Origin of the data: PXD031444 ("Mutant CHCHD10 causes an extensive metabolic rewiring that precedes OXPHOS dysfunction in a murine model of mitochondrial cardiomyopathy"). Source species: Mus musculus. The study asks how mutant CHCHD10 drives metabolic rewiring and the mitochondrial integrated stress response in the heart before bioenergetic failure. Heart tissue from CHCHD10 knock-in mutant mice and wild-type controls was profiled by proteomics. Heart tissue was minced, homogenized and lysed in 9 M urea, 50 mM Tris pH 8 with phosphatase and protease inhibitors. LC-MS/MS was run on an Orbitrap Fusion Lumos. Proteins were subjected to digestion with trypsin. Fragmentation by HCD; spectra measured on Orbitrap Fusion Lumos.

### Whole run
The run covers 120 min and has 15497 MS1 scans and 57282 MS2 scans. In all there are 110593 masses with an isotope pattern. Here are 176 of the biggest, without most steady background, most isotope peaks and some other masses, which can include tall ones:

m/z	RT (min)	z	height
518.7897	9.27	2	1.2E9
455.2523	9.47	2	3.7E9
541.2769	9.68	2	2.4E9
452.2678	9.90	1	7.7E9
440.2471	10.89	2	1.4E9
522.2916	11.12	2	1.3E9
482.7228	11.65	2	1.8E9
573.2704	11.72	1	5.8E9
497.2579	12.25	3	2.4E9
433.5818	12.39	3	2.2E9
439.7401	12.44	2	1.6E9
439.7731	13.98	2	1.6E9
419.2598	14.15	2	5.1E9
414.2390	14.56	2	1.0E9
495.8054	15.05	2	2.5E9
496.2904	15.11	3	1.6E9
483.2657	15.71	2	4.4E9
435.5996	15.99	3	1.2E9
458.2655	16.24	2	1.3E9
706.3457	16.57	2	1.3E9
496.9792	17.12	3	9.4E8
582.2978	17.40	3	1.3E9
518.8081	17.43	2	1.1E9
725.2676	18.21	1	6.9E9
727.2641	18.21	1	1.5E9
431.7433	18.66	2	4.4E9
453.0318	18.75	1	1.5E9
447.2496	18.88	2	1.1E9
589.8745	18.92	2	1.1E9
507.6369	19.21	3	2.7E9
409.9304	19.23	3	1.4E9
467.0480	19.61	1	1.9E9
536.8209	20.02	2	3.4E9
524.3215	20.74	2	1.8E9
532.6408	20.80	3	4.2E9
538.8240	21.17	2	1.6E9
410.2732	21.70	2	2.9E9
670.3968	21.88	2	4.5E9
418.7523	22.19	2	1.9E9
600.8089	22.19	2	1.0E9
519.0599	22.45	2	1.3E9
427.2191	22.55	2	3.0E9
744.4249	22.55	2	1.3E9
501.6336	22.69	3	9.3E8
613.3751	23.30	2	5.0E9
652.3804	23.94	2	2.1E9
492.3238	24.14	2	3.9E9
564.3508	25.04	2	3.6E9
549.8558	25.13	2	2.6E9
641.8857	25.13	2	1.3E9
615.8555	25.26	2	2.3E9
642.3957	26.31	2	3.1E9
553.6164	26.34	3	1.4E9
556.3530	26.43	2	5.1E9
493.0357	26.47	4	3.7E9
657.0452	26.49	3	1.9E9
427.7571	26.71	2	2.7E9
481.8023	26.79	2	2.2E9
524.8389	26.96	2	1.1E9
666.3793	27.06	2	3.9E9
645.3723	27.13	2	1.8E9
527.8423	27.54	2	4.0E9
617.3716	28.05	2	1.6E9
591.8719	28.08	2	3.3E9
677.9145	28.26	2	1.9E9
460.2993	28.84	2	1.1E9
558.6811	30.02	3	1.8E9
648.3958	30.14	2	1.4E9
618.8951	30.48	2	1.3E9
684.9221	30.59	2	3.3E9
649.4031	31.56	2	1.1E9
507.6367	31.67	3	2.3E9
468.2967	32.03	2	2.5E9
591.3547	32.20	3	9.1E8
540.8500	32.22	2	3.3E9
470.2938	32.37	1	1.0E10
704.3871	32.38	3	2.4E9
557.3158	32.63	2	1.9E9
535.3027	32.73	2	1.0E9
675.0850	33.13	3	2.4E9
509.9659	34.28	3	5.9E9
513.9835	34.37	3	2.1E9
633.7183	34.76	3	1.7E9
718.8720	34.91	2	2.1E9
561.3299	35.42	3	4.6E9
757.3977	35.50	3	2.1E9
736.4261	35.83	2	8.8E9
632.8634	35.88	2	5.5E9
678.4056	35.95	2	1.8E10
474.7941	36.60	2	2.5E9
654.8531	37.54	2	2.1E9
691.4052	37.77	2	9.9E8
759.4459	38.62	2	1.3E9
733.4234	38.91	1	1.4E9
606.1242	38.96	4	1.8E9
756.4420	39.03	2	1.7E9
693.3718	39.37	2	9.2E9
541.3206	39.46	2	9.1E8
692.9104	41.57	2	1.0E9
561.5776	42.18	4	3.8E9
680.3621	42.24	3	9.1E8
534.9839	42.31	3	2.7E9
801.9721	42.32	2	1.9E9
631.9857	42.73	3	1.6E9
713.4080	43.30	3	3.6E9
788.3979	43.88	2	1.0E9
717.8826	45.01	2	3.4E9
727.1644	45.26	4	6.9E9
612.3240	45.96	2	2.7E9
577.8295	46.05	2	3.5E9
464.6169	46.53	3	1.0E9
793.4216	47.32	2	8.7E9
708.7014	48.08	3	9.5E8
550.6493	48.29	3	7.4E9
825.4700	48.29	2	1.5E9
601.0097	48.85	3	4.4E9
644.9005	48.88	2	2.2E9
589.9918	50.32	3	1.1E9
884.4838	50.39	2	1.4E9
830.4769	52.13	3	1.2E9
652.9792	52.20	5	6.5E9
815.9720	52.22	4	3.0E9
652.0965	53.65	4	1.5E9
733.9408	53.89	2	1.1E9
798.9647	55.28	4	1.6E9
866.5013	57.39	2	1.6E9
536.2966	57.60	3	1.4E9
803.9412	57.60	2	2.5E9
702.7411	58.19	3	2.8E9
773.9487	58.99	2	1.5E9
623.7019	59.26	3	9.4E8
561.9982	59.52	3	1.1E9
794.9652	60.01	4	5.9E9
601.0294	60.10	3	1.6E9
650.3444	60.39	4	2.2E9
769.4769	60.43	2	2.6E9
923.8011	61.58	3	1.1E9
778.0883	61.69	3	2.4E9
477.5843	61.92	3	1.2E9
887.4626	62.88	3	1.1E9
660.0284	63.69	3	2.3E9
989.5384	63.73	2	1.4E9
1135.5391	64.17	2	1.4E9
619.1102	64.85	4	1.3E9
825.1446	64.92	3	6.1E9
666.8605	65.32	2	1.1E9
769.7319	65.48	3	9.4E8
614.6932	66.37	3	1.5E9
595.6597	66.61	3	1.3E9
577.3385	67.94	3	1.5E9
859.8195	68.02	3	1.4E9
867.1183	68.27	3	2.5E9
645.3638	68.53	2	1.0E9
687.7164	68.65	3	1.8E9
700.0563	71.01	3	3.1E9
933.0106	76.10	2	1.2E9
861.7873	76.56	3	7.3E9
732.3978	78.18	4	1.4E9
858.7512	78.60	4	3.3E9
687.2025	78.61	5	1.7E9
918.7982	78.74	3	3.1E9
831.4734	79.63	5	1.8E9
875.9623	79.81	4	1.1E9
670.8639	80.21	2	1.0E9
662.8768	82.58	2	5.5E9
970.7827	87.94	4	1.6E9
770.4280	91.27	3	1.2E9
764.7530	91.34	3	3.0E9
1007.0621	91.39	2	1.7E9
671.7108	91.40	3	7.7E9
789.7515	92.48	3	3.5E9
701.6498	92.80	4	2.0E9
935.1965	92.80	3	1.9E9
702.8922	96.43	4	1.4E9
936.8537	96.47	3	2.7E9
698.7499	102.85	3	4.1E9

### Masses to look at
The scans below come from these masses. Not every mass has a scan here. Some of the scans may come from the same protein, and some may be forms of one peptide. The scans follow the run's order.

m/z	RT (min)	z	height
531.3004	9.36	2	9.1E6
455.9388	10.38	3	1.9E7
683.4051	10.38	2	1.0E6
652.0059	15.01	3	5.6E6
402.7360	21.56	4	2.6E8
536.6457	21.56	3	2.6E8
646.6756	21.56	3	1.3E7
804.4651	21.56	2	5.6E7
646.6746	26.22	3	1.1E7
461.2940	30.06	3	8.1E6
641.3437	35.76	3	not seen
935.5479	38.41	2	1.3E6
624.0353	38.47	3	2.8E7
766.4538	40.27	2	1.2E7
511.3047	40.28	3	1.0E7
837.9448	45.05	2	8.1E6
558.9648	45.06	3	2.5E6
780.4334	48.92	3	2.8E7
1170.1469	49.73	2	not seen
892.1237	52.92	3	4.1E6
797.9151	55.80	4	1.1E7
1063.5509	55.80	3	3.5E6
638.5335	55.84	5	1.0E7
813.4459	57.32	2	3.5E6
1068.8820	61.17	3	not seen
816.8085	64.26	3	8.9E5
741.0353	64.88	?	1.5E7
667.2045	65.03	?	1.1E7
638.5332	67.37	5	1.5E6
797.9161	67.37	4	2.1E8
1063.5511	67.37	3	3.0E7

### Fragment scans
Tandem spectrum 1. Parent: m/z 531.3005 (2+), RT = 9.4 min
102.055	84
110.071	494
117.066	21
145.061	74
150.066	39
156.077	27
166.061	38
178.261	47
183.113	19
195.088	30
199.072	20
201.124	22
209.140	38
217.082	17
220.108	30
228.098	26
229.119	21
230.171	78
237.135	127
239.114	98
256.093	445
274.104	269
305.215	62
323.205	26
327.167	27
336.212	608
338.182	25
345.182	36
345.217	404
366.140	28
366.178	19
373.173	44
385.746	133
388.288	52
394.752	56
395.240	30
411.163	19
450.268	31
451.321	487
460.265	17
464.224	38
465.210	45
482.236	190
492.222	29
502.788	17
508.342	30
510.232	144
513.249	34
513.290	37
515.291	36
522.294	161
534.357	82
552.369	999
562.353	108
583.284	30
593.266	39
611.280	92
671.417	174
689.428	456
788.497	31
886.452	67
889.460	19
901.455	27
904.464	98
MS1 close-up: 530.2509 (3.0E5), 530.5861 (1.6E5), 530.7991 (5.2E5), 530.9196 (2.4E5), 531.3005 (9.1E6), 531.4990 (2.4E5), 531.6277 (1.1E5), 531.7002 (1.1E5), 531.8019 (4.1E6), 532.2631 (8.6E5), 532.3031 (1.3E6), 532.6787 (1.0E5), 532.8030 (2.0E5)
Peak labels: 451.321 y1, 552.369 y2, 689.428 y3, 788.497 y4, 394.752 y4++, 502.788 y6++, 145.061 b2, 274.104 b3, 373.173 b4, 510.232 b5, 611.280 b6, 534.357 y2-H2O, 671.417 y3-H2O, 385.746 y4-H2O++, 450.268 y5-H2O++, 256.093 b3-H2O, 492.222 b5-H2O, 593.266 b6-H2O, 117.066 a2, 482.236 a5, 583.284 a6, 522.294 p-H2O++, 199.072 internal SE-H2O, 201.124 internal EV-CO, 209.140 internal VH-CO, 217.082 internal SE, 229.119 internal EV, 237.135 internal VH, 239.114 internal HT, 338.182 internal VHT, 366.178 internal EVH, 102.055 imm E, 110.071 imm H, 305.215 intact tag
Candidates:
#1 GSEVHTK[TMTpro]: 0.99

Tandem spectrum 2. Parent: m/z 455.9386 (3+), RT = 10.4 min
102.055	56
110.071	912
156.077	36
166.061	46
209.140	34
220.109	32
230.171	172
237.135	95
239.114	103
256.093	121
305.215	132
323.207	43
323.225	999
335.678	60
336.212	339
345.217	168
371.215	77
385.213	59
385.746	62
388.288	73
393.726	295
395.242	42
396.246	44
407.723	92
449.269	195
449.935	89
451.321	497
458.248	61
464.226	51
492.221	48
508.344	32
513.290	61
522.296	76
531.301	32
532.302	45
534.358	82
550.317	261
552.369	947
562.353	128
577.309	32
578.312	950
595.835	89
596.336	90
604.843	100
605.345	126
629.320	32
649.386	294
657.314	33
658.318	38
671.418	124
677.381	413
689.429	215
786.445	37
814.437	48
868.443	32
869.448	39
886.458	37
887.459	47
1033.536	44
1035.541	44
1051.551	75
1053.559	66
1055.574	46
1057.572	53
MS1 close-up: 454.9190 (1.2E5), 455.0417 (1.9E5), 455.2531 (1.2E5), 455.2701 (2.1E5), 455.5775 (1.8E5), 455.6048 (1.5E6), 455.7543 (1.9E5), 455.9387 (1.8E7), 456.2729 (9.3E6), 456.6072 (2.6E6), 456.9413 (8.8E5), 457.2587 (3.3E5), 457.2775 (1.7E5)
Compared with scan 1, this peptide measures about 304.21 Da heavier. Recurring here: that scan's y1, y2 and y3. Shifted by that mass: scan 1's b2 to 449.269, b3 to 578.312, b4 to 677.381, b5 to 814.437.
Peak labels: 451.321 y1, 552.369 y2, 689.429 y3, 345.217 y3++, 449.269 b2, 578.312 b3, 677.381 b4, 814.437 b5, 407.723 b5++, 458.248 b6++, 534.358 y2-H2O, 671.418 y3-H2O, 336.212 y3-H2O++, 385.746 y4-H2O++, 550.317 a3, 649.386 a4, 786.445 a5, 449.935 p-H2O+++, 209.140 internal VH-CO, 237.135 internal VH, 239.114 internal HT, 102.055 imm E, 110.071 imm H, 305.215 intact tag
Candidates:
#1 [TMTpro]-GSEVHTK[TMTpro]: 0.99

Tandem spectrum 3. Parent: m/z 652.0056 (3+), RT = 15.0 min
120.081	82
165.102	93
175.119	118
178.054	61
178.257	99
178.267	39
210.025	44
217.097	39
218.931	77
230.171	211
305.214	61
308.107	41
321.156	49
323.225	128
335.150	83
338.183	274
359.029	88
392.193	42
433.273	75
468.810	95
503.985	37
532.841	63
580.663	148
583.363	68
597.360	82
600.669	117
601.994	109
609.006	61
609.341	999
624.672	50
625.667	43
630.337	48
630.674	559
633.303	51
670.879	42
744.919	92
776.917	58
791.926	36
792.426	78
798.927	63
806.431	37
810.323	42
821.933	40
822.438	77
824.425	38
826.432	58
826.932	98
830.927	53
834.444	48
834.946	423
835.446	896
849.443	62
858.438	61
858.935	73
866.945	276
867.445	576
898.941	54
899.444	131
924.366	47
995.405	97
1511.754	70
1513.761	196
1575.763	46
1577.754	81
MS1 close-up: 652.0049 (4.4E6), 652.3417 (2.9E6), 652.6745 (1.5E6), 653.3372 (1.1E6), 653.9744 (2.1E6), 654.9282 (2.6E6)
Peak labels: 175.119 y1, 338.183 y2, 433.273 b1, 468.810 b3++, 532.841 b4++, 597.360 b5++, 670.879 b6++, 321.156 y2-NH3, 630.674 p-CH4SO+++, 305.214 intact tag
Candidates:
#1 [TMTpro]-QAK[TMTpro]QEM[Oxidation]M[Oxidation]EYR: 0.90

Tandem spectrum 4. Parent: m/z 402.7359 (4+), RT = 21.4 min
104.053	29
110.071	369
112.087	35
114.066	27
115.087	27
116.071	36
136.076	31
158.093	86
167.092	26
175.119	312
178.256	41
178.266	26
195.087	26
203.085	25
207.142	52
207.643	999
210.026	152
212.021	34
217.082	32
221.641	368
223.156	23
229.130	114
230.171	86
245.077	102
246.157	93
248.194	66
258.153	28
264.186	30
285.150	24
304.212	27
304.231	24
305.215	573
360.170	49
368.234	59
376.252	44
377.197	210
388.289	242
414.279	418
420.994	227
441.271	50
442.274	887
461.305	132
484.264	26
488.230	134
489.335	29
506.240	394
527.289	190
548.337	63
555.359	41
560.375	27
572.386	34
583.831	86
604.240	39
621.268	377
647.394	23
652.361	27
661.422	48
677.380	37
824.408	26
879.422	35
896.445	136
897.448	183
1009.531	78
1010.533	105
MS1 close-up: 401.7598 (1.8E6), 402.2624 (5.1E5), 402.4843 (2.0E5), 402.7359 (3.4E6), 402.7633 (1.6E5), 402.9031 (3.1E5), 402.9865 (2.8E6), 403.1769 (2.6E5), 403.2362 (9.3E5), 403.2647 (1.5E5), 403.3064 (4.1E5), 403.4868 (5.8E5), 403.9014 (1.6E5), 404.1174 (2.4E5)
Peak labels: 175.119 y1, 246.157 y2, 377.197 y3, 506.240 y4, 621.268 y5, 527.289 y6++, 583.831 y7++, 442.274 b1, 221.641 b1++, 555.359 b2, 368.234 b4+++, 158.093 y1-NH3, 229.130 y2-NH3, 360.170 y3-NH3, 488.230 y4-H2O, 604.240 y5-NH3, 414.279 a1, 203.085 internal MA, 217.082 internal DE-CO, 245.077 internal DE, 548.337 internal K[TMTpro]D, 661.422 internal LK[TMTpro]D, 677.380 internal K[TMTpro]DE, 104.053 imm M, 110.071 imm H, 112.087 imm R-NH3, 305.215 intact tag
Candidates:
#1 [TMTpro]-HLK[TMTpro]DEMAR: 0.99

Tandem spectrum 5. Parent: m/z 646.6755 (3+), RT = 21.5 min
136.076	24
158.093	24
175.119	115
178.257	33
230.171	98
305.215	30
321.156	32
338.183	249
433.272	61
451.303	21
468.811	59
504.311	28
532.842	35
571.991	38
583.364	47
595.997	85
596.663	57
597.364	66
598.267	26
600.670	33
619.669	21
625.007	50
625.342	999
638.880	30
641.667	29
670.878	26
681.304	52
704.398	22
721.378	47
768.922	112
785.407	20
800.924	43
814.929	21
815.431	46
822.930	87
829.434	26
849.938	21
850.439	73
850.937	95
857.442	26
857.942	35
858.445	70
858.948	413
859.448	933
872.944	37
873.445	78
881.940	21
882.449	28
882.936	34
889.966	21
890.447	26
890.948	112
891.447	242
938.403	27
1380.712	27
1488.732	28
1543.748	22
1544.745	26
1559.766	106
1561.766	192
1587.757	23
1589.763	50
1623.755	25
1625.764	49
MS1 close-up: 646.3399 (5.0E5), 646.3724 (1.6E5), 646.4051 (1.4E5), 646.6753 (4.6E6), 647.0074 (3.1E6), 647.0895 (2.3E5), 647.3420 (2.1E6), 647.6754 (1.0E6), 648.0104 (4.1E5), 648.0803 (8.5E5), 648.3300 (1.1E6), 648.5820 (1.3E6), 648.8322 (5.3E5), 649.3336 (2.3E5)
Relative to scan 3, this peptide measures about 15.99 Da lighter. Shared peaks include scan 3's b1, b3++, b4++, b5++, b6++, y1 and y2.
Peak labels: 175.119 y1, 338.183 y2, 598.267 y4, 433.272 b1, 504.311 b2, 468.811 b3++, 532.842 b4++, 597.364 b5++, 670.878 b6++, 800.924 b8++, 882.449 b9++, 158.093 y1-NH3, 321.156 y2-NH3, 681.304 y5-CH4SO, 938.403 y7-CH4SO, 1488.732 y9-NH3, 873.445 b9-H2O++, 625.342 p-CH4SO+++, 136.076 imm Y, 305.215 intact tag
Candidates:
#1 [TMTpro]-QAK[TMTpro]QEM[Oxidation]MEYR: 0.99

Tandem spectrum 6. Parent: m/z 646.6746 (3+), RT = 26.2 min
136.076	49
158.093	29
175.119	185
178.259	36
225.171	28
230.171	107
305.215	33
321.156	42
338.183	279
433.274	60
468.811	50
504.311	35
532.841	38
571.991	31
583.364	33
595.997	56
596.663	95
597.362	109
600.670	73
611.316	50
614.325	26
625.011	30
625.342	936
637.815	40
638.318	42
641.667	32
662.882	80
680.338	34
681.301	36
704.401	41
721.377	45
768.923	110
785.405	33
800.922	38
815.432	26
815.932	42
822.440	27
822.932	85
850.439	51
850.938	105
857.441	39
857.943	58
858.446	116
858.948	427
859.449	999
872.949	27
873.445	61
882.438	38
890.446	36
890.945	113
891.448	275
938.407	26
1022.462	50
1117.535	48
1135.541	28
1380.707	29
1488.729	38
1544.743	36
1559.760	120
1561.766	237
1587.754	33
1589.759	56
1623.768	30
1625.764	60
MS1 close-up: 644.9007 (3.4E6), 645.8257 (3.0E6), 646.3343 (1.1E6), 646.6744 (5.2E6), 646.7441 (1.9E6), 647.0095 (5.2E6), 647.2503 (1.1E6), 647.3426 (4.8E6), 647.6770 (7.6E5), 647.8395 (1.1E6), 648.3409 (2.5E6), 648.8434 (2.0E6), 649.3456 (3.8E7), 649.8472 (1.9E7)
The same precursor as scan 5, but 5 min later. A modification may sit on another residue here, which would move the fragments between the two sites. Shared peaks include that scan's b1, b2, b3++, b4++, b5++, b8++, y1 and y2.
Peak labels: 175.119 y1, 338.183 y2, 433.274 b1, 504.311 b2, 468.811 b3++, 532.841 b4++, 597.362 b5++, 662.882 b6++, 800.922 b8++, 158.093 y1-NH3, 321.156 y2-NH3, 681.301 y5-CH4SO, 938.407 y7-CH4SO, 1488.729 y9-NH3, 873.445 b9-H2O++, 625.342 p-CH4SO+++, 136.076 imm Y, 305.215 intact tag
Candidates:
#1 [TMTpro]-QAK[TMTpro]QEMM[Oxidation]EYR: 0.80
#2 [TMTpro]-QAK[TMTpro]QEM[Oxidation]MEYR: 0.20

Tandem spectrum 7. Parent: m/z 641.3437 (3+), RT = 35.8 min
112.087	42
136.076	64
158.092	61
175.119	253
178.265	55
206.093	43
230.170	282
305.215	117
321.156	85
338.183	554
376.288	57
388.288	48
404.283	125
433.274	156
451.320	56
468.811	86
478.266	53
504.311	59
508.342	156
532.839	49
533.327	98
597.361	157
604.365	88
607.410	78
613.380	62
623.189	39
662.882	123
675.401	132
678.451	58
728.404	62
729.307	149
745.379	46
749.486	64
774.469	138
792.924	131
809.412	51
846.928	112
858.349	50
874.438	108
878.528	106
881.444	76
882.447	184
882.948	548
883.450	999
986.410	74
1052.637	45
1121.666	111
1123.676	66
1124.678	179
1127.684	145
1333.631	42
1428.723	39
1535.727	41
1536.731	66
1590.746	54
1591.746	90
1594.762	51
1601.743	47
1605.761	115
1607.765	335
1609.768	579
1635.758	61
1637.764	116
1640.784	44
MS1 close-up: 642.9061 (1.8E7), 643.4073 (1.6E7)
Compared with scan 5, the neutral mass is about 16.00 Da lighter. Shared peaks include scan 5's b1, b2, b3++, b4++, b5++, y1 and y2. Moved by the same mass, divided by the ion's charge: scan 5's b6++ to 662.882, b8++ to 792.924.
Peak labels: 175.119 y1, 338.183 y2, 729.307 y5, 858.349 y6, 986.410 y7, 745.379 y9++, 433.274 b1, 504.311 b2, 468.811 b3++, 532.839 b4++, 597.361 b5++, 662.882 b6++, 728.404 b7++, 792.924 b8++, 158.092 y1-NH3, 321.156 y2-NH3, 112.087 imm R-NH3, 136.076 imm Y, 305.215 intact tag
Candidates:
#1 [TMTpro]-QAK[TMTpro]QEMMEYR: 0.99

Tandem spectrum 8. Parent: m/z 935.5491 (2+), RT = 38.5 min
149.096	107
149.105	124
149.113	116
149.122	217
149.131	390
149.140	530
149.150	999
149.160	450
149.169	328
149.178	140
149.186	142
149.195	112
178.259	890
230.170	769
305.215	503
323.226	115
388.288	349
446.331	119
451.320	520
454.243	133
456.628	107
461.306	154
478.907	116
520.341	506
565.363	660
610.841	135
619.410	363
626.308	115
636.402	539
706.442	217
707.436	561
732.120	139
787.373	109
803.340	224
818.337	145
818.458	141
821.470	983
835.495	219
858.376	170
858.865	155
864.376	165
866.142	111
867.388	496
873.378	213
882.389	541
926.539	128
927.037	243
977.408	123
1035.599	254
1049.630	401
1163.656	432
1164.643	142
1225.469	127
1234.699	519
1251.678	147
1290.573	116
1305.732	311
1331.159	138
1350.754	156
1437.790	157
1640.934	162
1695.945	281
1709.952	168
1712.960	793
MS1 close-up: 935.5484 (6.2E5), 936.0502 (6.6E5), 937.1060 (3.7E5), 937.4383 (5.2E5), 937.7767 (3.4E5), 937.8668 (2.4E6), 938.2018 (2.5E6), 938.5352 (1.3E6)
Peak labels: 451.320 y1, 565.363 y2, 636.402 y3, 707.436 y4, 835.495 y5, 1049.630 y7, 1251.678 y9, 1350.754 y10, 520.341 b2, 619.410 b3, 706.442 b4, 821.470 b5, 1035.599 b7, 1163.656 b8, 1234.699 b9, 1305.732 b10, 926.539 p-H2O++, 927.037 p-NH3++, 305.215 intact tag
Candidates:
#1 SK[TMTpro]VSDLTQAANK[TMTpro]: 0.98

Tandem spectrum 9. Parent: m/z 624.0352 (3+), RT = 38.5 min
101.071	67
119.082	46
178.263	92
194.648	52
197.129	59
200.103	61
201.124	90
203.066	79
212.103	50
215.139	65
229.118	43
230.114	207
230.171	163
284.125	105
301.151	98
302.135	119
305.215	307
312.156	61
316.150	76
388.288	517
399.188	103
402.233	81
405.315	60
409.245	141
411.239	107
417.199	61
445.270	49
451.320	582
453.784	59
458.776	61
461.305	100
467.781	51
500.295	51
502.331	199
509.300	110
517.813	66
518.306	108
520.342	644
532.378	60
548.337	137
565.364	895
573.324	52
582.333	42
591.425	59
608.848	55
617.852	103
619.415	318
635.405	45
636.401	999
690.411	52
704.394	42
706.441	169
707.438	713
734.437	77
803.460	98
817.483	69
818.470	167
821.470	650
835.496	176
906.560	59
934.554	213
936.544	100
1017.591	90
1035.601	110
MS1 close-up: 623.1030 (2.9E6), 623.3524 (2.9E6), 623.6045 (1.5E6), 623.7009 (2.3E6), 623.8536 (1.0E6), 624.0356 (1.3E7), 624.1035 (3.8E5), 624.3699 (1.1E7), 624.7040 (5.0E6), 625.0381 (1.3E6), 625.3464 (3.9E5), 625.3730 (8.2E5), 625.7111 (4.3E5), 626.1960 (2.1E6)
The same neutral mass as scan 8, in a different charge state and at about the same time. The peaks in common include that scan's b4, b5, b7, y1, y2, y3, y4 and y5.
Peak labels: 451.320 y1, 565.364 y2, 636.401 y3, 707.438 y4, 835.496 y5, 936.544 y6, 520.342 b2, 619.415 b3, 706.441 b4, 821.470 b5, 411.239 b5++, 934.554 b6, 467.781 b6++, 1035.601 b7, 518.306 b7++, 582.333 b8++, 617.852 b9++, 548.337 y2-NH3, 690.411 y4-NH3, 818.470 y5-NH3, 502.331 b2-H2O, 803.460 b5-H2O, 402.233 b5-H2O++, 458.776 b6-H2O++, 1017.591 b7-H2O, 509.300 b7-H2O++, 573.324 b8-H2O++, 608.848 b9-H2O++, 906.560 a6, 197.129 internal LT-H2O, 200.103 internal QA, 201.124 internal DL-CO, 203.066 internal SD, 212.103 internal TQ-H2O, 215.139 internal LT, 229.118 internal DL, 230.114 internal TQ, 284.125 internal VSD-H2O, 301.151 internal TQA, 302.135 internal VSD, 316.150 internal SDL, 417.199 internal SDLT, 532.378 internal K[TMTpro]V, 734.437 internal K[TMTpro]VSD, 101.071 imm Q, 305.215 intact tag
Candidates:
#1 SK[TMTpro]VSDLTQAANK[TMTpro]: 0.99

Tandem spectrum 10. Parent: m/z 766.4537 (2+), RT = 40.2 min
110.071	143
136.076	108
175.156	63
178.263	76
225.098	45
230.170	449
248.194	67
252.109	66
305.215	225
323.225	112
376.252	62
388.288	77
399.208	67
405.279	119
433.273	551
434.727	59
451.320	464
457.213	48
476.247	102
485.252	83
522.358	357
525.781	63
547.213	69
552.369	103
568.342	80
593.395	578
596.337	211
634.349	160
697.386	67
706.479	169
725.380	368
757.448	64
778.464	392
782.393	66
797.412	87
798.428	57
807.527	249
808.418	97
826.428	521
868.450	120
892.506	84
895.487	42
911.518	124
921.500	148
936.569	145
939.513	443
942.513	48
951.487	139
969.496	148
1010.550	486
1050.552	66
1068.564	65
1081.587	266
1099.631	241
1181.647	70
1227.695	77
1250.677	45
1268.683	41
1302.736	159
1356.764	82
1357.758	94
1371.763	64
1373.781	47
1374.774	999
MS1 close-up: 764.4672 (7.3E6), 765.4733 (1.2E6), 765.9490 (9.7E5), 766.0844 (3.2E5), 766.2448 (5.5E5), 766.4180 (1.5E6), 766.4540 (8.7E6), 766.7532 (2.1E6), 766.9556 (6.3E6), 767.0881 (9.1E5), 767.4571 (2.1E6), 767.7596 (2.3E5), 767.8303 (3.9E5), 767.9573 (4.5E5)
Peak labels: 451.320 y1, 522.358 y2, 593.395 y3, 706.479 y4, 807.527 y5, 936.569 y6, 1099.631 y7, 433.273 b1, 596.337 b2, 725.380 b3, 826.428 b4, 939.513 b5, 1010.550 b6, 1081.587 b7, 808.418 b4-H2O, 921.500 b5-H2O, 405.279 a1, 568.342 a2, 697.386 a3, 798.428 a4, 911.518 a5, 757.448 p-H2O++, 136.076 imm Y, 305.215 intact tag
Candidates:
#1 [TMTpro]-QYETIAAK[TMTpro]: 0.99

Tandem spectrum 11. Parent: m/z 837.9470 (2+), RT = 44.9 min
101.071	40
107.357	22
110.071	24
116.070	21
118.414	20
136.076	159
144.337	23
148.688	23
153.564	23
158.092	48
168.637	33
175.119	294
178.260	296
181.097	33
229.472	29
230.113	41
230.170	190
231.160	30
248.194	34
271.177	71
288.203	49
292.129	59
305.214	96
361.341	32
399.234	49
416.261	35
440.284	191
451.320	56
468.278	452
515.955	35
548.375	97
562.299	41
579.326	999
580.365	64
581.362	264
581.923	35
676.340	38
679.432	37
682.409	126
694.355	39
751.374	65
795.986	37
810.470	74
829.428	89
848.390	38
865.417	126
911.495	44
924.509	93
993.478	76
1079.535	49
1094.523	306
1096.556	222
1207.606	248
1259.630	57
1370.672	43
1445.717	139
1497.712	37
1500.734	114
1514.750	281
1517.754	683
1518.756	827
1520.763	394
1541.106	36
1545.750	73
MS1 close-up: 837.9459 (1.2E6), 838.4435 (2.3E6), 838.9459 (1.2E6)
Peak labels: 175.119 y1, 288.203 y2, 416.261 y3, 579.326 y4, 694.355 y5, 751.374 y6, 865.417 y7, 993.478 y8, 1094.523 y9, 1207.606 y10, 468.278 b1, 581.362 b2, 682.409 b3, 810.470 b4, 924.509 b5, 1096.556 b7, 1259.630 b8, 158.092 y1-NH3, 271.177 y2-NH3, 399.234 y3-NH3, 562.299 y4-NH3, 676.340 y5-H2O, 848.390 y7-NH3, 1079.535 b7-NH3, 440.284 a1, 829.428 p-NH3++, 230.113 internal TQ, 292.129 internal YQ, 101.071 imm Q, 136.076 imm Y, 305.214 intact tag
Candidates:
#1 [TMTpro]-YITQNGDYQLR: 0.99

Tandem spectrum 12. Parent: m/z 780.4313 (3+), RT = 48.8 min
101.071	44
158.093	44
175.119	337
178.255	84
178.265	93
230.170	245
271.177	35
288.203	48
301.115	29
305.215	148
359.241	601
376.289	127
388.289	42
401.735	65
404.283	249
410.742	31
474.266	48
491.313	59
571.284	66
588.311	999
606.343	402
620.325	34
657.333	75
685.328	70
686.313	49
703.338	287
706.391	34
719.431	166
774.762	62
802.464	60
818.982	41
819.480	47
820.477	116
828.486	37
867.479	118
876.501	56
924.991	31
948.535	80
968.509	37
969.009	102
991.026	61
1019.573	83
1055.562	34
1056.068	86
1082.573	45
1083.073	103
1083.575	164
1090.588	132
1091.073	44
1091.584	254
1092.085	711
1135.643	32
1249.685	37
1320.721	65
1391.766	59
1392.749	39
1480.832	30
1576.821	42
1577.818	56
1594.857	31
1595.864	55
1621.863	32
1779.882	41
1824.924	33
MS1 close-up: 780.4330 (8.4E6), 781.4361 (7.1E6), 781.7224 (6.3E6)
Peak labels: 175.119 y1, 288.203 y2, 359.241 y3, 474.266 y4, 588.311 y5, 703.338 y6, 1135.643 y7, 1249.685 y8, 1320.721 y9, 1391.766 y10, 867.479 y13++, 924.991 y14++, 968.509 y15++, 404.283 b1, 491.313 b2, 606.343 b3, 719.431 b4, 820.477 b5, 948.535 b6, 1019.573 b7, 818.982 b10++, 876.501 b11++, 991.026 b13++, 158.093 y1-NH3, 271.177 y2-NH3, 571.284 y5-NH3, 685.328 y6-H2O, 686.313 y6-NH3, 802.464 b5-H2O, 376.289 a1, 774.762 p-NH3+++, 301.115 internal NDA, 101.071 imm Q, 305.215 intact tag, 819.480 b10++ iso1
Candidates:
#1 [TMTpro]-VSDLTQAANK[TMTpro]N[Deamidated]NDALR: 0.99

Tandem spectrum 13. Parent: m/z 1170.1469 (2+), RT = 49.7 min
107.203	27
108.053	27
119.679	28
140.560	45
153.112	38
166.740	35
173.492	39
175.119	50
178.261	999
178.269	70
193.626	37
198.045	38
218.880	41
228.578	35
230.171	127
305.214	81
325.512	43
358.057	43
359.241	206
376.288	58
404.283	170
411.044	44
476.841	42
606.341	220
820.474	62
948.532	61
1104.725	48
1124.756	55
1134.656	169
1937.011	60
The same neutral mass as scan 12, at another charge. A modification may sit on another residue here, which would move the fragments between the two sites. Shared peaks include that scan's b1, b3, b5, b6, y1 and y3.
Peak labels: 175.119 y1, 359.241 y3, 1134.656 y7, 404.283 b1, 606.341 b3, 820.474 b5, 948.532 b6, 376.288 a1, 305.214 intact tag
Candidates:
#1 [TMTpro]-VSDLTQAAN[Deamidated]K[TMTpro]NNDALR: 0.75
#2 none of these: 0.25

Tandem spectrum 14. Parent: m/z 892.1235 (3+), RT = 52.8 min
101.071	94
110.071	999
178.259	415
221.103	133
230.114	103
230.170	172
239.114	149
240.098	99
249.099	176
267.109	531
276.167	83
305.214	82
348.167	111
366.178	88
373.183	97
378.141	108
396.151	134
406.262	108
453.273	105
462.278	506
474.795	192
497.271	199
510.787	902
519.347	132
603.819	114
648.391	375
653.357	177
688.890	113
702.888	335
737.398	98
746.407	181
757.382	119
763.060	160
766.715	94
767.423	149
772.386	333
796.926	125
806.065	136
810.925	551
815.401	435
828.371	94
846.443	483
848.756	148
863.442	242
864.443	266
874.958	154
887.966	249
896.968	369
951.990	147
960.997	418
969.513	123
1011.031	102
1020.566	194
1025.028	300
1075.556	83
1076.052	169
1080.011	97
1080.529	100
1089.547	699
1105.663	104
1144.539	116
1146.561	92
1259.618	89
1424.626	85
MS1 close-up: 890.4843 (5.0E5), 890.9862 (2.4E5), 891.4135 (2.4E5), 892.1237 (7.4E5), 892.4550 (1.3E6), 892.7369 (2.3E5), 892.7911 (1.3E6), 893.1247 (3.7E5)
Peak labels: 497.271 y4, 406.262 b1, 519.347 b2, 648.391 b3, 453.273 b5++, 1020.566 b6, 510.787 b6++, 603.819 b8++, 653.357 b9++, 702.888 b10++, 746.407 b11++, 810.925 b12++, 846.443 b13++, 896.968 b14++, 960.997 b15++, 1025.028 b16++, 1089.547 b17++, 737.398 b11-H2O++, 887.966 b14-H2O++, 951.990 b15-H2O++, 230.114 internal TQ, 239.114 internal Q[Deamidated]H-CO, 267.109 internal Q[Deamidated]H, 348.167 internal HEV-H2O, 366.178 internal HEV, 373.183 internal TRD, 378.141 internal Q[Deamidated]HE-H2O, 396.151 internal Q[Deamidated]HE, 101.071 imm Q, 110.071 imm H, 305.214 intact tag
Candidates:
#1 [TMTpro]-TIETRDGEVVSEATQQQ[Deamidated]HEVL: 0.85
#2 [TMTpro]-TIETRDGEVVSEATQQ[Deamidated]QHEVL: 0.05

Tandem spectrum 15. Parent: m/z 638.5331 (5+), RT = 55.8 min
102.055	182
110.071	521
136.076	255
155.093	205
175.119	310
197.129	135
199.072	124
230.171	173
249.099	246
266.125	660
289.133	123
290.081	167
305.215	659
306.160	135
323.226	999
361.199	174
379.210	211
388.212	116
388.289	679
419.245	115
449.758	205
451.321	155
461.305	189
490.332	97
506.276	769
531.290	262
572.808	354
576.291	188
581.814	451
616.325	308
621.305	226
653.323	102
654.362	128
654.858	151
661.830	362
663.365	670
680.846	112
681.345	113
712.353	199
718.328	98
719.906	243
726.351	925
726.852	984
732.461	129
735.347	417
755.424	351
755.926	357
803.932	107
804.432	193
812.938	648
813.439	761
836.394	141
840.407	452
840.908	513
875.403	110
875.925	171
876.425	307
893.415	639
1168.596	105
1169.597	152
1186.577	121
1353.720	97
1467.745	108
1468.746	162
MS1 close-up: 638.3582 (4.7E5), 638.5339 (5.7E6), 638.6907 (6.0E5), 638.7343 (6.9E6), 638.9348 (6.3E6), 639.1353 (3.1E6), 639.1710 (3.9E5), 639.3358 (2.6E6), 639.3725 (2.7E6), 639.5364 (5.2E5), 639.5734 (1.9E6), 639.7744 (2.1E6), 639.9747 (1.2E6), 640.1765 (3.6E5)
Peak labels: 175.119 y1, 306.160 y2, 419.245 y3, 506.276 y4, 621.305 y5, 735.347 y6, 836.394 y7, 893.415 y8, 663.365 y9++, 719.906 y10++, 755.424 y11++, 812.938 y12++, 449.758 b5++, 531.290 b6++, 581.814 b7++, 661.830 b8++, 726.351 b9++, 840.407 b11++, 875.925 b12++, 289.133 y2-NH3, 875.403 y8-H2O, 654.362 y9-H2O++, 803.932 y12-H2O++, 804.432 y12-NH3++, 572.808 b7-H2O++, 290.081 internal C[Carbamidomethyl]E, 490.332 internal K[TMTpro]G, 732.461 internal DALK[TMTpro], 102.055 imm E, 110.071 imm H, 136.076 imm Y, 305.215 intact tag, 654.858 y9-H2O++ iso1, 726.852 b9++ iso1, 755.926 y11++ iso1, 813.439 y12++ iso1, 840.908 b11++ iso1, 876.425 b12++ iso1
Candidates:
#1 [TMTpro]-HQIQSYTC[Carbamidomethyl]EIDALK[TMTpro]GTNDSLMR: 0.99

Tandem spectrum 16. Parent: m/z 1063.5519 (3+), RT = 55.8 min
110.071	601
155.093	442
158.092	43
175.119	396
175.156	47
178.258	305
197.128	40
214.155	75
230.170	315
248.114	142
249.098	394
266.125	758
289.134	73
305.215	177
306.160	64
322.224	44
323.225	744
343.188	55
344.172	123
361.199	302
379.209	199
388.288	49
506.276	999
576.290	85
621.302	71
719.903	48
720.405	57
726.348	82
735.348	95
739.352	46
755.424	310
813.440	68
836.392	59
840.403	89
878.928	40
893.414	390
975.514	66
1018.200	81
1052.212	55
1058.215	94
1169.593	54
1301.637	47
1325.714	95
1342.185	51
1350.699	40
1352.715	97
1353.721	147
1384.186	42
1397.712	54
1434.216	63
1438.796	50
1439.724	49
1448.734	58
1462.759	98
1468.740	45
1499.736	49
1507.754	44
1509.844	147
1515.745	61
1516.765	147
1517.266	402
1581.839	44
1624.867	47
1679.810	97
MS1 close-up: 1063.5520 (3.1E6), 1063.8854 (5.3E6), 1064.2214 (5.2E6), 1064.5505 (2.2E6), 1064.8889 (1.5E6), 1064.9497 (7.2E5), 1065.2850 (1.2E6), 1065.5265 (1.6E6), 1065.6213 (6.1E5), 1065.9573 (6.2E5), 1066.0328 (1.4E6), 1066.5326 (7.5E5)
Same neutral mass as scan 15, in a different charge state and at about the same time. The peaks in common include scan 15's y2, y4, y5, y6, y7, y8, y10++ and y11++.
Peak labels: 175.119 y1, 306.160 y2, 506.276 y4, 621.302 y5, 735.348 y6, 836.392 y7, 893.414 y8, 1325.714 y9, 1438.796 y10, 719.903 y10++, 1509.844 y11, 755.424 y11++, 1624.867 y12, 726.348 b9++, 1679.810 b11, 840.403 b11++, 1342.185 b18++, 1507.754 b21++, 158.092 y1-NH3, 289.134 y2-NH3, 1301.637 y20-NH3++, 110.071 imm H, 305.215 intact tag, 720.405 y10++ iso1
Candidates:
#1 [TMTpro]-HQIQSYTC[Carbamidomethyl]EIDALK[TMTpro]GTNDSLMR: 0.99

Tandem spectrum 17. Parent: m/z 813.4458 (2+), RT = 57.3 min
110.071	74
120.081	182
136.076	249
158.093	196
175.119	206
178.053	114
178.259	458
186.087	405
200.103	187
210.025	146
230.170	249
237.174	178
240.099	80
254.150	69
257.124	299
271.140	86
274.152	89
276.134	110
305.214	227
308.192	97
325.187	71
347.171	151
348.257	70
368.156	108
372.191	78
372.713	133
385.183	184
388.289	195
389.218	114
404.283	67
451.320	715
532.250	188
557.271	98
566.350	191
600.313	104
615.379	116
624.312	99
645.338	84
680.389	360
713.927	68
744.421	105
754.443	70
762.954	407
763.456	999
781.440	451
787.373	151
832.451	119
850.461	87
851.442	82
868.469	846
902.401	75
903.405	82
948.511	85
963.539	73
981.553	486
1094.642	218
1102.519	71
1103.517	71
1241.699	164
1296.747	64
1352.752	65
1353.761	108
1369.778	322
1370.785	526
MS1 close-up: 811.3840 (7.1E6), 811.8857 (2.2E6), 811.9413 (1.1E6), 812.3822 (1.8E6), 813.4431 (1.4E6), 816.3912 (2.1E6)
Peak labels: 451.320 y1, 566.350 y2, 680.389 y3, 781.440 y4, 868.469 y5, 981.553 y6, 1094.642 y7, 1241.699 y8, 1369.778 y9, 186.087 b2, 257.124 b3, 385.183 b4, 532.250 b5, 645.338 b6, 850.461 y5-H2O, 851.442 y5-NH3, 963.539 y6-H2O, 1352.752 y9-NH3, 240.099 b3-NH3, 368.156 b4-NH3, 158.093 a2, 200.103 internal AQ, 271.140 internal AAQ, 276.134 internal QF, 347.171 internal AQF, 389.218 internal QFL, 120.081 imm F, 305.214 intact tag, 1370.785 y9 iso1
Candidates:
#1 NAAQFLLSTNDK[TMTpro]: 0.99

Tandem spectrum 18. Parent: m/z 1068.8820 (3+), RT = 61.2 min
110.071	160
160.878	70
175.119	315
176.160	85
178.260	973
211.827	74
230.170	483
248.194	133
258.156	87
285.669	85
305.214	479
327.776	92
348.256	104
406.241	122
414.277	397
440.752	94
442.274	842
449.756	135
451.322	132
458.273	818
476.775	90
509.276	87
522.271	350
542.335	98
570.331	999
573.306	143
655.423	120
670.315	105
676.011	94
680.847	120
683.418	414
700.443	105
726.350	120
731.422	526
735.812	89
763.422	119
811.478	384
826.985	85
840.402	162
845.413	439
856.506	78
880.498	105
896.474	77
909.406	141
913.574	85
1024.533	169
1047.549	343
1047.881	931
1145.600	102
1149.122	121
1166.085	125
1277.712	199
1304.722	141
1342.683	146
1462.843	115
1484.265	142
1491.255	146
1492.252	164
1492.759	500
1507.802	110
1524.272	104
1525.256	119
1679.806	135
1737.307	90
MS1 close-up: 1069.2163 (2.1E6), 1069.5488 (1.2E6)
Relative to scan 16, this peptide measures about 15.99 Da heavier. Shared peaks include that scan's b9++, b11, b11++ and y1. Moved by the same mass, divided by the ion's charge: scan 16's y4 to 522.271, y8 to 909.406, y11++ to 763.422.
Peak labels: 175.119 y1, 522.271 y4, 909.406 y8, 763.422 y11++, 442.274 b1, 570.331 b2, 285.669 b2++, 683.418 b3, 811.478 b4, 406.241 b4++, 449.756 b5++, 726.350 b9++, 1679.806 b11, 840.402 b11++, 258.156 y2-CH4SO, 458.273 y4-CH4SO, 845.413 y8-CH4SO, 1277.712 y9-CH4SO, 731.422 y11-CH4SO++, 880.498 b5-H2O, 440.752 b5-H2O++, 1145.600 b7-NH3, 573.306 b7-NH3++, 414.277 a1, 542.335 a2, 655.423 a3, 1047.549 p-CH4SO+++, 110.071 imm H, 305.214 intact tag, 1047.881 p-CH4SO+++ iso1
Candidates:
#1 [TMTpro]-HQIQSYTC[Carbamidomethyl]EIDALK[TMTpro]GTNDSLM[Oxidation]R: 0.90

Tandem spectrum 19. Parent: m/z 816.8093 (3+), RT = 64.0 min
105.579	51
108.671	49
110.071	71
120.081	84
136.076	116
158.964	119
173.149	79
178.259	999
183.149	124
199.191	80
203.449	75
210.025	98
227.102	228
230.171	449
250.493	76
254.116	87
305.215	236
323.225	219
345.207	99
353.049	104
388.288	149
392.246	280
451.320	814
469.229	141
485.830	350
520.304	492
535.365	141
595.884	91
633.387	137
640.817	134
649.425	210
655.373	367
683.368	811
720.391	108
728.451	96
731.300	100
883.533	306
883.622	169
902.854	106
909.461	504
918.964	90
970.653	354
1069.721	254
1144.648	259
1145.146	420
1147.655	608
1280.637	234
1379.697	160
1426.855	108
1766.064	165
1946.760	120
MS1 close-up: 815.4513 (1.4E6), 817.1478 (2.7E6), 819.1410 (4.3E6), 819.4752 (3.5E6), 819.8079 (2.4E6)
Peak labels: 451.320 y1, 883.622 y2, 970.653 y3, 485.830 y3++, 1069.721 y4, 535.365 y4++, 649.425 y6++, 1766.064 y10, 883.533 y10++, 392.246 b1, 520.304 b2, 683.368 b3, 909.461 b5, 1280.637 b8, 1379.697 b9, 655.373 a3, 227.102 internal PE, 469.229 internal PEIE, 136.076 imm Y, 305.215 intact tag
Candidates:
#1 [TMTpro]-SQYPEIEEVVSK[TMTpro]K[TMTpro]: 0.99

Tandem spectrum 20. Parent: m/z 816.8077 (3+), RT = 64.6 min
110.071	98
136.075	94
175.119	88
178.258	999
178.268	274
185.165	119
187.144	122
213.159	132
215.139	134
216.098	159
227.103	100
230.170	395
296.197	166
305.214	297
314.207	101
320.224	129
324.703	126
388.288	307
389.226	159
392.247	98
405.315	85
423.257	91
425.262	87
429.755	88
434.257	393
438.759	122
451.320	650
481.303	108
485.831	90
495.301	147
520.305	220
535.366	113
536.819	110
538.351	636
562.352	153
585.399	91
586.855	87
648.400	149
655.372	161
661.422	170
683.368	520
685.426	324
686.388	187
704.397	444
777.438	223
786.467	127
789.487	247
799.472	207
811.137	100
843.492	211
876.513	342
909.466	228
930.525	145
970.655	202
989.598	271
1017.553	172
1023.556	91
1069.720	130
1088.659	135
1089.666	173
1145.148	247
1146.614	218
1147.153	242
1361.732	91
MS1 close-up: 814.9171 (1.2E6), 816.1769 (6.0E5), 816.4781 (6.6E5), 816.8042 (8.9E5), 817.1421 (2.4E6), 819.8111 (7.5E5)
The same precursor as scan 19. The peaks in common include scan 19's b2, b3, b5, y1, y3, y3++, y4 and y4++.
Peak labels: 451.320 y1, 970.655 y3, 485.831 y3++, 1069.720 y4, 535.366 y4++, 392.247 b1, 520.305 b2, 683.368 b3, 909.466 b5, 655.372 a3, 811.137 p-NH3+++, 136.075 imm Y, 305.214 intact tag
Candidates:
#1 [TMTpro]-SQYPEIEEVVSK[TMTpro]K[TMTpro]: 0.90

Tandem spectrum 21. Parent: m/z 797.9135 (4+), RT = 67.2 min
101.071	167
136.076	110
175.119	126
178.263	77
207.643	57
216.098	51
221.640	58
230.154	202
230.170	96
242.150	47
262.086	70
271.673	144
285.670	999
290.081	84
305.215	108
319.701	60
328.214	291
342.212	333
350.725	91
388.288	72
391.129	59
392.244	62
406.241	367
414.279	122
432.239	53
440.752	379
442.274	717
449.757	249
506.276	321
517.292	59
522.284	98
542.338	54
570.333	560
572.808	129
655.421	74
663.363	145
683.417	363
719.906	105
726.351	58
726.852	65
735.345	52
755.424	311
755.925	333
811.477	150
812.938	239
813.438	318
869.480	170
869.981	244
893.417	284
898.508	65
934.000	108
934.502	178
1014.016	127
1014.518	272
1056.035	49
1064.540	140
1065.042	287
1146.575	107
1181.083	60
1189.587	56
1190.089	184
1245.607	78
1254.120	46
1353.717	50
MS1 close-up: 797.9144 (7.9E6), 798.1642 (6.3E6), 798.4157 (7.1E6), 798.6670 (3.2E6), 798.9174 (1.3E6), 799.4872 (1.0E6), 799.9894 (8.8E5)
The same neutral mass as scan 15, in a different charge state, but 11 min later. The peaks in common include that scan's y1, y4, y6, y8, y9++, y10++, y11++ and y12++.
Peak labels: 175.119 y1, 506.276 y4, 735.345 y6, 893.417 y8, 663.363 y9++, 719.906 y10++, 755.424 y11++, 812.938 y12++, 869.480 y13++, 934.000 y14++, 1014.016 y15++, 1064.540 y16++, 1189.587 y18++, 442.274 b1, 221.640 b1++, 570.333 b2, 285.670 b2++, 683.417 b3, 342.212 b3++, 811.477 b4, 406.241 b4++, 898.508 b5, 449.757 b5++, 726.351 b9++, 1056.035 y16-NH3++, 1181.083 y18-NH3++, 440.752 b5-H2O++, 522.284 b6-H2O++, 572.808 b7-H2O++, 414.279 a1, 542.338 a2, 655.421 a3, 216.098 internal QS, 242.150 internal QI, 262.086 internal TC[Carbamidomethyl], 290.081 internal C[Carbamidomethyl]E, 391.129 internal TC[Carbamidomethyl]E, 101.071 imm Q, 136.076 imm Y, 305.215 intact tag, 726.852 b9++ iso1, 755.925 y11++ iso1, 813.438 y12++ iso1, 869.981 y13++ iso1, 934.502 y14++ iso1, 1014.518 y15++ iso1, 1065.042 y16++ iso1
Candidates:
#1 [TMTpro]-HQIQSYTC[Carbamidomethyl]EIDALK[TMTpro]GTNDSLMR: 0.99

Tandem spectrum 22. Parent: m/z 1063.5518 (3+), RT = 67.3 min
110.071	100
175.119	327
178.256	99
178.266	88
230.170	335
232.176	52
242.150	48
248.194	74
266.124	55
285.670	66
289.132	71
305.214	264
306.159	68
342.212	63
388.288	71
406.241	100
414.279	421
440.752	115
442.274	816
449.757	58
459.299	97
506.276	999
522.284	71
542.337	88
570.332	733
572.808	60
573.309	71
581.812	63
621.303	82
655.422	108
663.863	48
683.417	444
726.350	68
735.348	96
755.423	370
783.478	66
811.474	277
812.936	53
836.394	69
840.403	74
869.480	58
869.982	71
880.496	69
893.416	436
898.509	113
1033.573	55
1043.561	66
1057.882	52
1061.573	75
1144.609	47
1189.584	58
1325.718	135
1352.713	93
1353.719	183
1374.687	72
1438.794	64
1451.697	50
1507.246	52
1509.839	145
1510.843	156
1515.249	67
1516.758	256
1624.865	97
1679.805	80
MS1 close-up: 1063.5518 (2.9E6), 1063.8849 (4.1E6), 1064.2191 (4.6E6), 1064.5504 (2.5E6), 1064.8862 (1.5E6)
Same precursor as scan 16, but 11 min later. Shared peaks include that scan's y6, y7, y8, y9, y10, y11, y11++ and y12.
Peak labels: 175.119 y1, 306.159 y2, 506.276 y4, 621.303 y5, 735.348 y6, 836.394 y7, 893.416 y8, 1325.718 y9, 1438.794 y10, 1509.839 y11, 755.423 y11++, 1624.865 y12, 812.936 y12++, 869.480 y13++, 1189.584 y18++, 442.274 b1, 570.332 b2, 285.670 b2++, 683.417 b3, 342.212 b3++, 811.474 b4, 406.241 b4++, 898.509 b5, 449.757 b5++, 1061.573 b6, 581.812 b7++, 1451.697 b9, 726.350 b9++, 1679.805 b11, 840.403 b11++, 289.132 y2-NH3, 880.496 b5-H2O, 440.752 b5-H2O++, 1043.561 b6-H2O, 522.284 b6-H2O++, 1144.609 b7-H2O, 572.808 b7-H2O++, 414.279 a1, 542.337 a2, 655.422 a3, 783.478 a4, 1033.573 a6, 1057.882 p-NH3+++, 242.150 internal QI, 110.071 imm H, 305.214 intact tag, 573.309 b7-H2O++ iso1, 869.982 y13++ iso1, 1510.843 y11 iso1
Candidates:
#1 [TMTpro]-HQIQSYTC[Carbamidomethyl]EIDALK[TMTpro]GTNDSLMR: 0.99

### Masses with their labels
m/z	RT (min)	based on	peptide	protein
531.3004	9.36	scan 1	GSEVHTK[TMTpro]	Des
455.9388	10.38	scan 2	[TMTpro]-GSEVHTK[TMTpro]	Des
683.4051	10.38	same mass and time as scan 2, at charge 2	[TMTpro]-GSEVHTK[TMTpro]	Des
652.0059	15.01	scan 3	[TMTpro]-QAK[TMTpro]QEM[Oxidation]M[Oxidation]EYR	Des
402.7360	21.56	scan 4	[TMTpro]-HLK[TMTpro]DEMAR	Des
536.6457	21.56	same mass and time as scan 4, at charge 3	[TMTpro]-HLK[TMTpro]DEMAR	Des
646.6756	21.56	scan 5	[TMTpro]-QAK[TMTpro]QEM[Oxidation]MEYR	Des
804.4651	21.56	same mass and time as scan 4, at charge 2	[TMTpro]-HLK[TMTpro]DEMAR	Des
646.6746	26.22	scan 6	[TMTpro]-QAK[TMTpro]QEMM[Oxidation]EYR (site uncertain)	Des
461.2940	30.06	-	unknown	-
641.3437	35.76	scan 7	[TMTpro]-QAK[TMTpro]QEMMEYR	Des
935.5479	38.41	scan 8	SK[TMTpro]VSDLTQAANK[TMTpro]	Des
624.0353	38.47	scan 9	SK[TMTpro]VSDLTQAANK[TMTpro]	Des
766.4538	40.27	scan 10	[TMTpro]-QYETIAAK[TMTpro]	Des
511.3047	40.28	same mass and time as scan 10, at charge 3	[TMTpro]-QYETIAAK[TMTpro]	Des
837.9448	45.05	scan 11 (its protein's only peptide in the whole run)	[TMTpro]-YITQNGDYQLR	Ap1m1 (rests on one peptide)
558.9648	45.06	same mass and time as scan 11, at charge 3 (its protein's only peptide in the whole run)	[TMTpro]-YITQNGDYQLR	Ap1m1 (rests on one peptide)
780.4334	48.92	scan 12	[TMTpro]-VSDLTQAANK[TMTpro]N[Deamidated]NDALR	Des
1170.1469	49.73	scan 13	[TMTpro]-VSDLTQAAN[Deamidated]K[TMTpro]NNDALR (uncertain)	Des, if the peptide is right
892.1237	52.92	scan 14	[TMTpro]-TIETRDGEVVSEATQQQ[Deamidated]HEVL (site uncertain)	Des
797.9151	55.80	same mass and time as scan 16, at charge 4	[TMTpro]-HQIQSYTC[Carbamidomethyl]EIDALK[TMTpro]GTNDSLMR	Des
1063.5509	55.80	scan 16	[TMTpro]-HQIQSYTC[Carbamidomethyl]EIDALK[TMTpro]GTNDSLMR	Des
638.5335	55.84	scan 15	[TMTpro]-HQIQSYTC[Carbamidomethyl]EIDALK[TMTpro]GTNDSLMR	Des
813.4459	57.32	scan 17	NAAQFLLSTNDK[TMTpro]	Ppp2r2a
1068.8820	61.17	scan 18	[TMTpro]-HQIQSYTC[Carbamidomethyl]EIDALK[TMTpro]GTNDSLM[Oxidation]R	Des
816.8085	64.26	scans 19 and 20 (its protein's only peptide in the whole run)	[TMTpro]-SQYPEIEEVVSK[TMTpro]K[TMTpro]	Ndufaf4 (rests on one peptide)
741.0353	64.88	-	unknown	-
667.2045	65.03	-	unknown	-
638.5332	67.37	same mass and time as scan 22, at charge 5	[TMTpro]-HQIQSYTC[Carbamidomethyl]EIDALK[TMTpro]GTNDSLMR	Des
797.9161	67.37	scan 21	[TMTpro]-HQIQSYTC[Carbamidomethyl]EIDALK[TMTpro]GTNDSLMR	Des
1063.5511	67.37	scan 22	[TMTpro]-HQIQSYTC[Carbamidomethyl]EIDALK[TMTpro]GTNDSLMR	Des

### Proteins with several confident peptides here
- Scans 1, 2, 3, 4, 5, 6, 7, 8, 9, 10, 12, 14, 15, 16, 18, 21 and 22: 8 peptides of Desmin (Des, P31001). These scans cover residues 279-286, 297-346, 375-382, 436-442 and 449-469 of its 469 residues. Scan 13 may belong here too.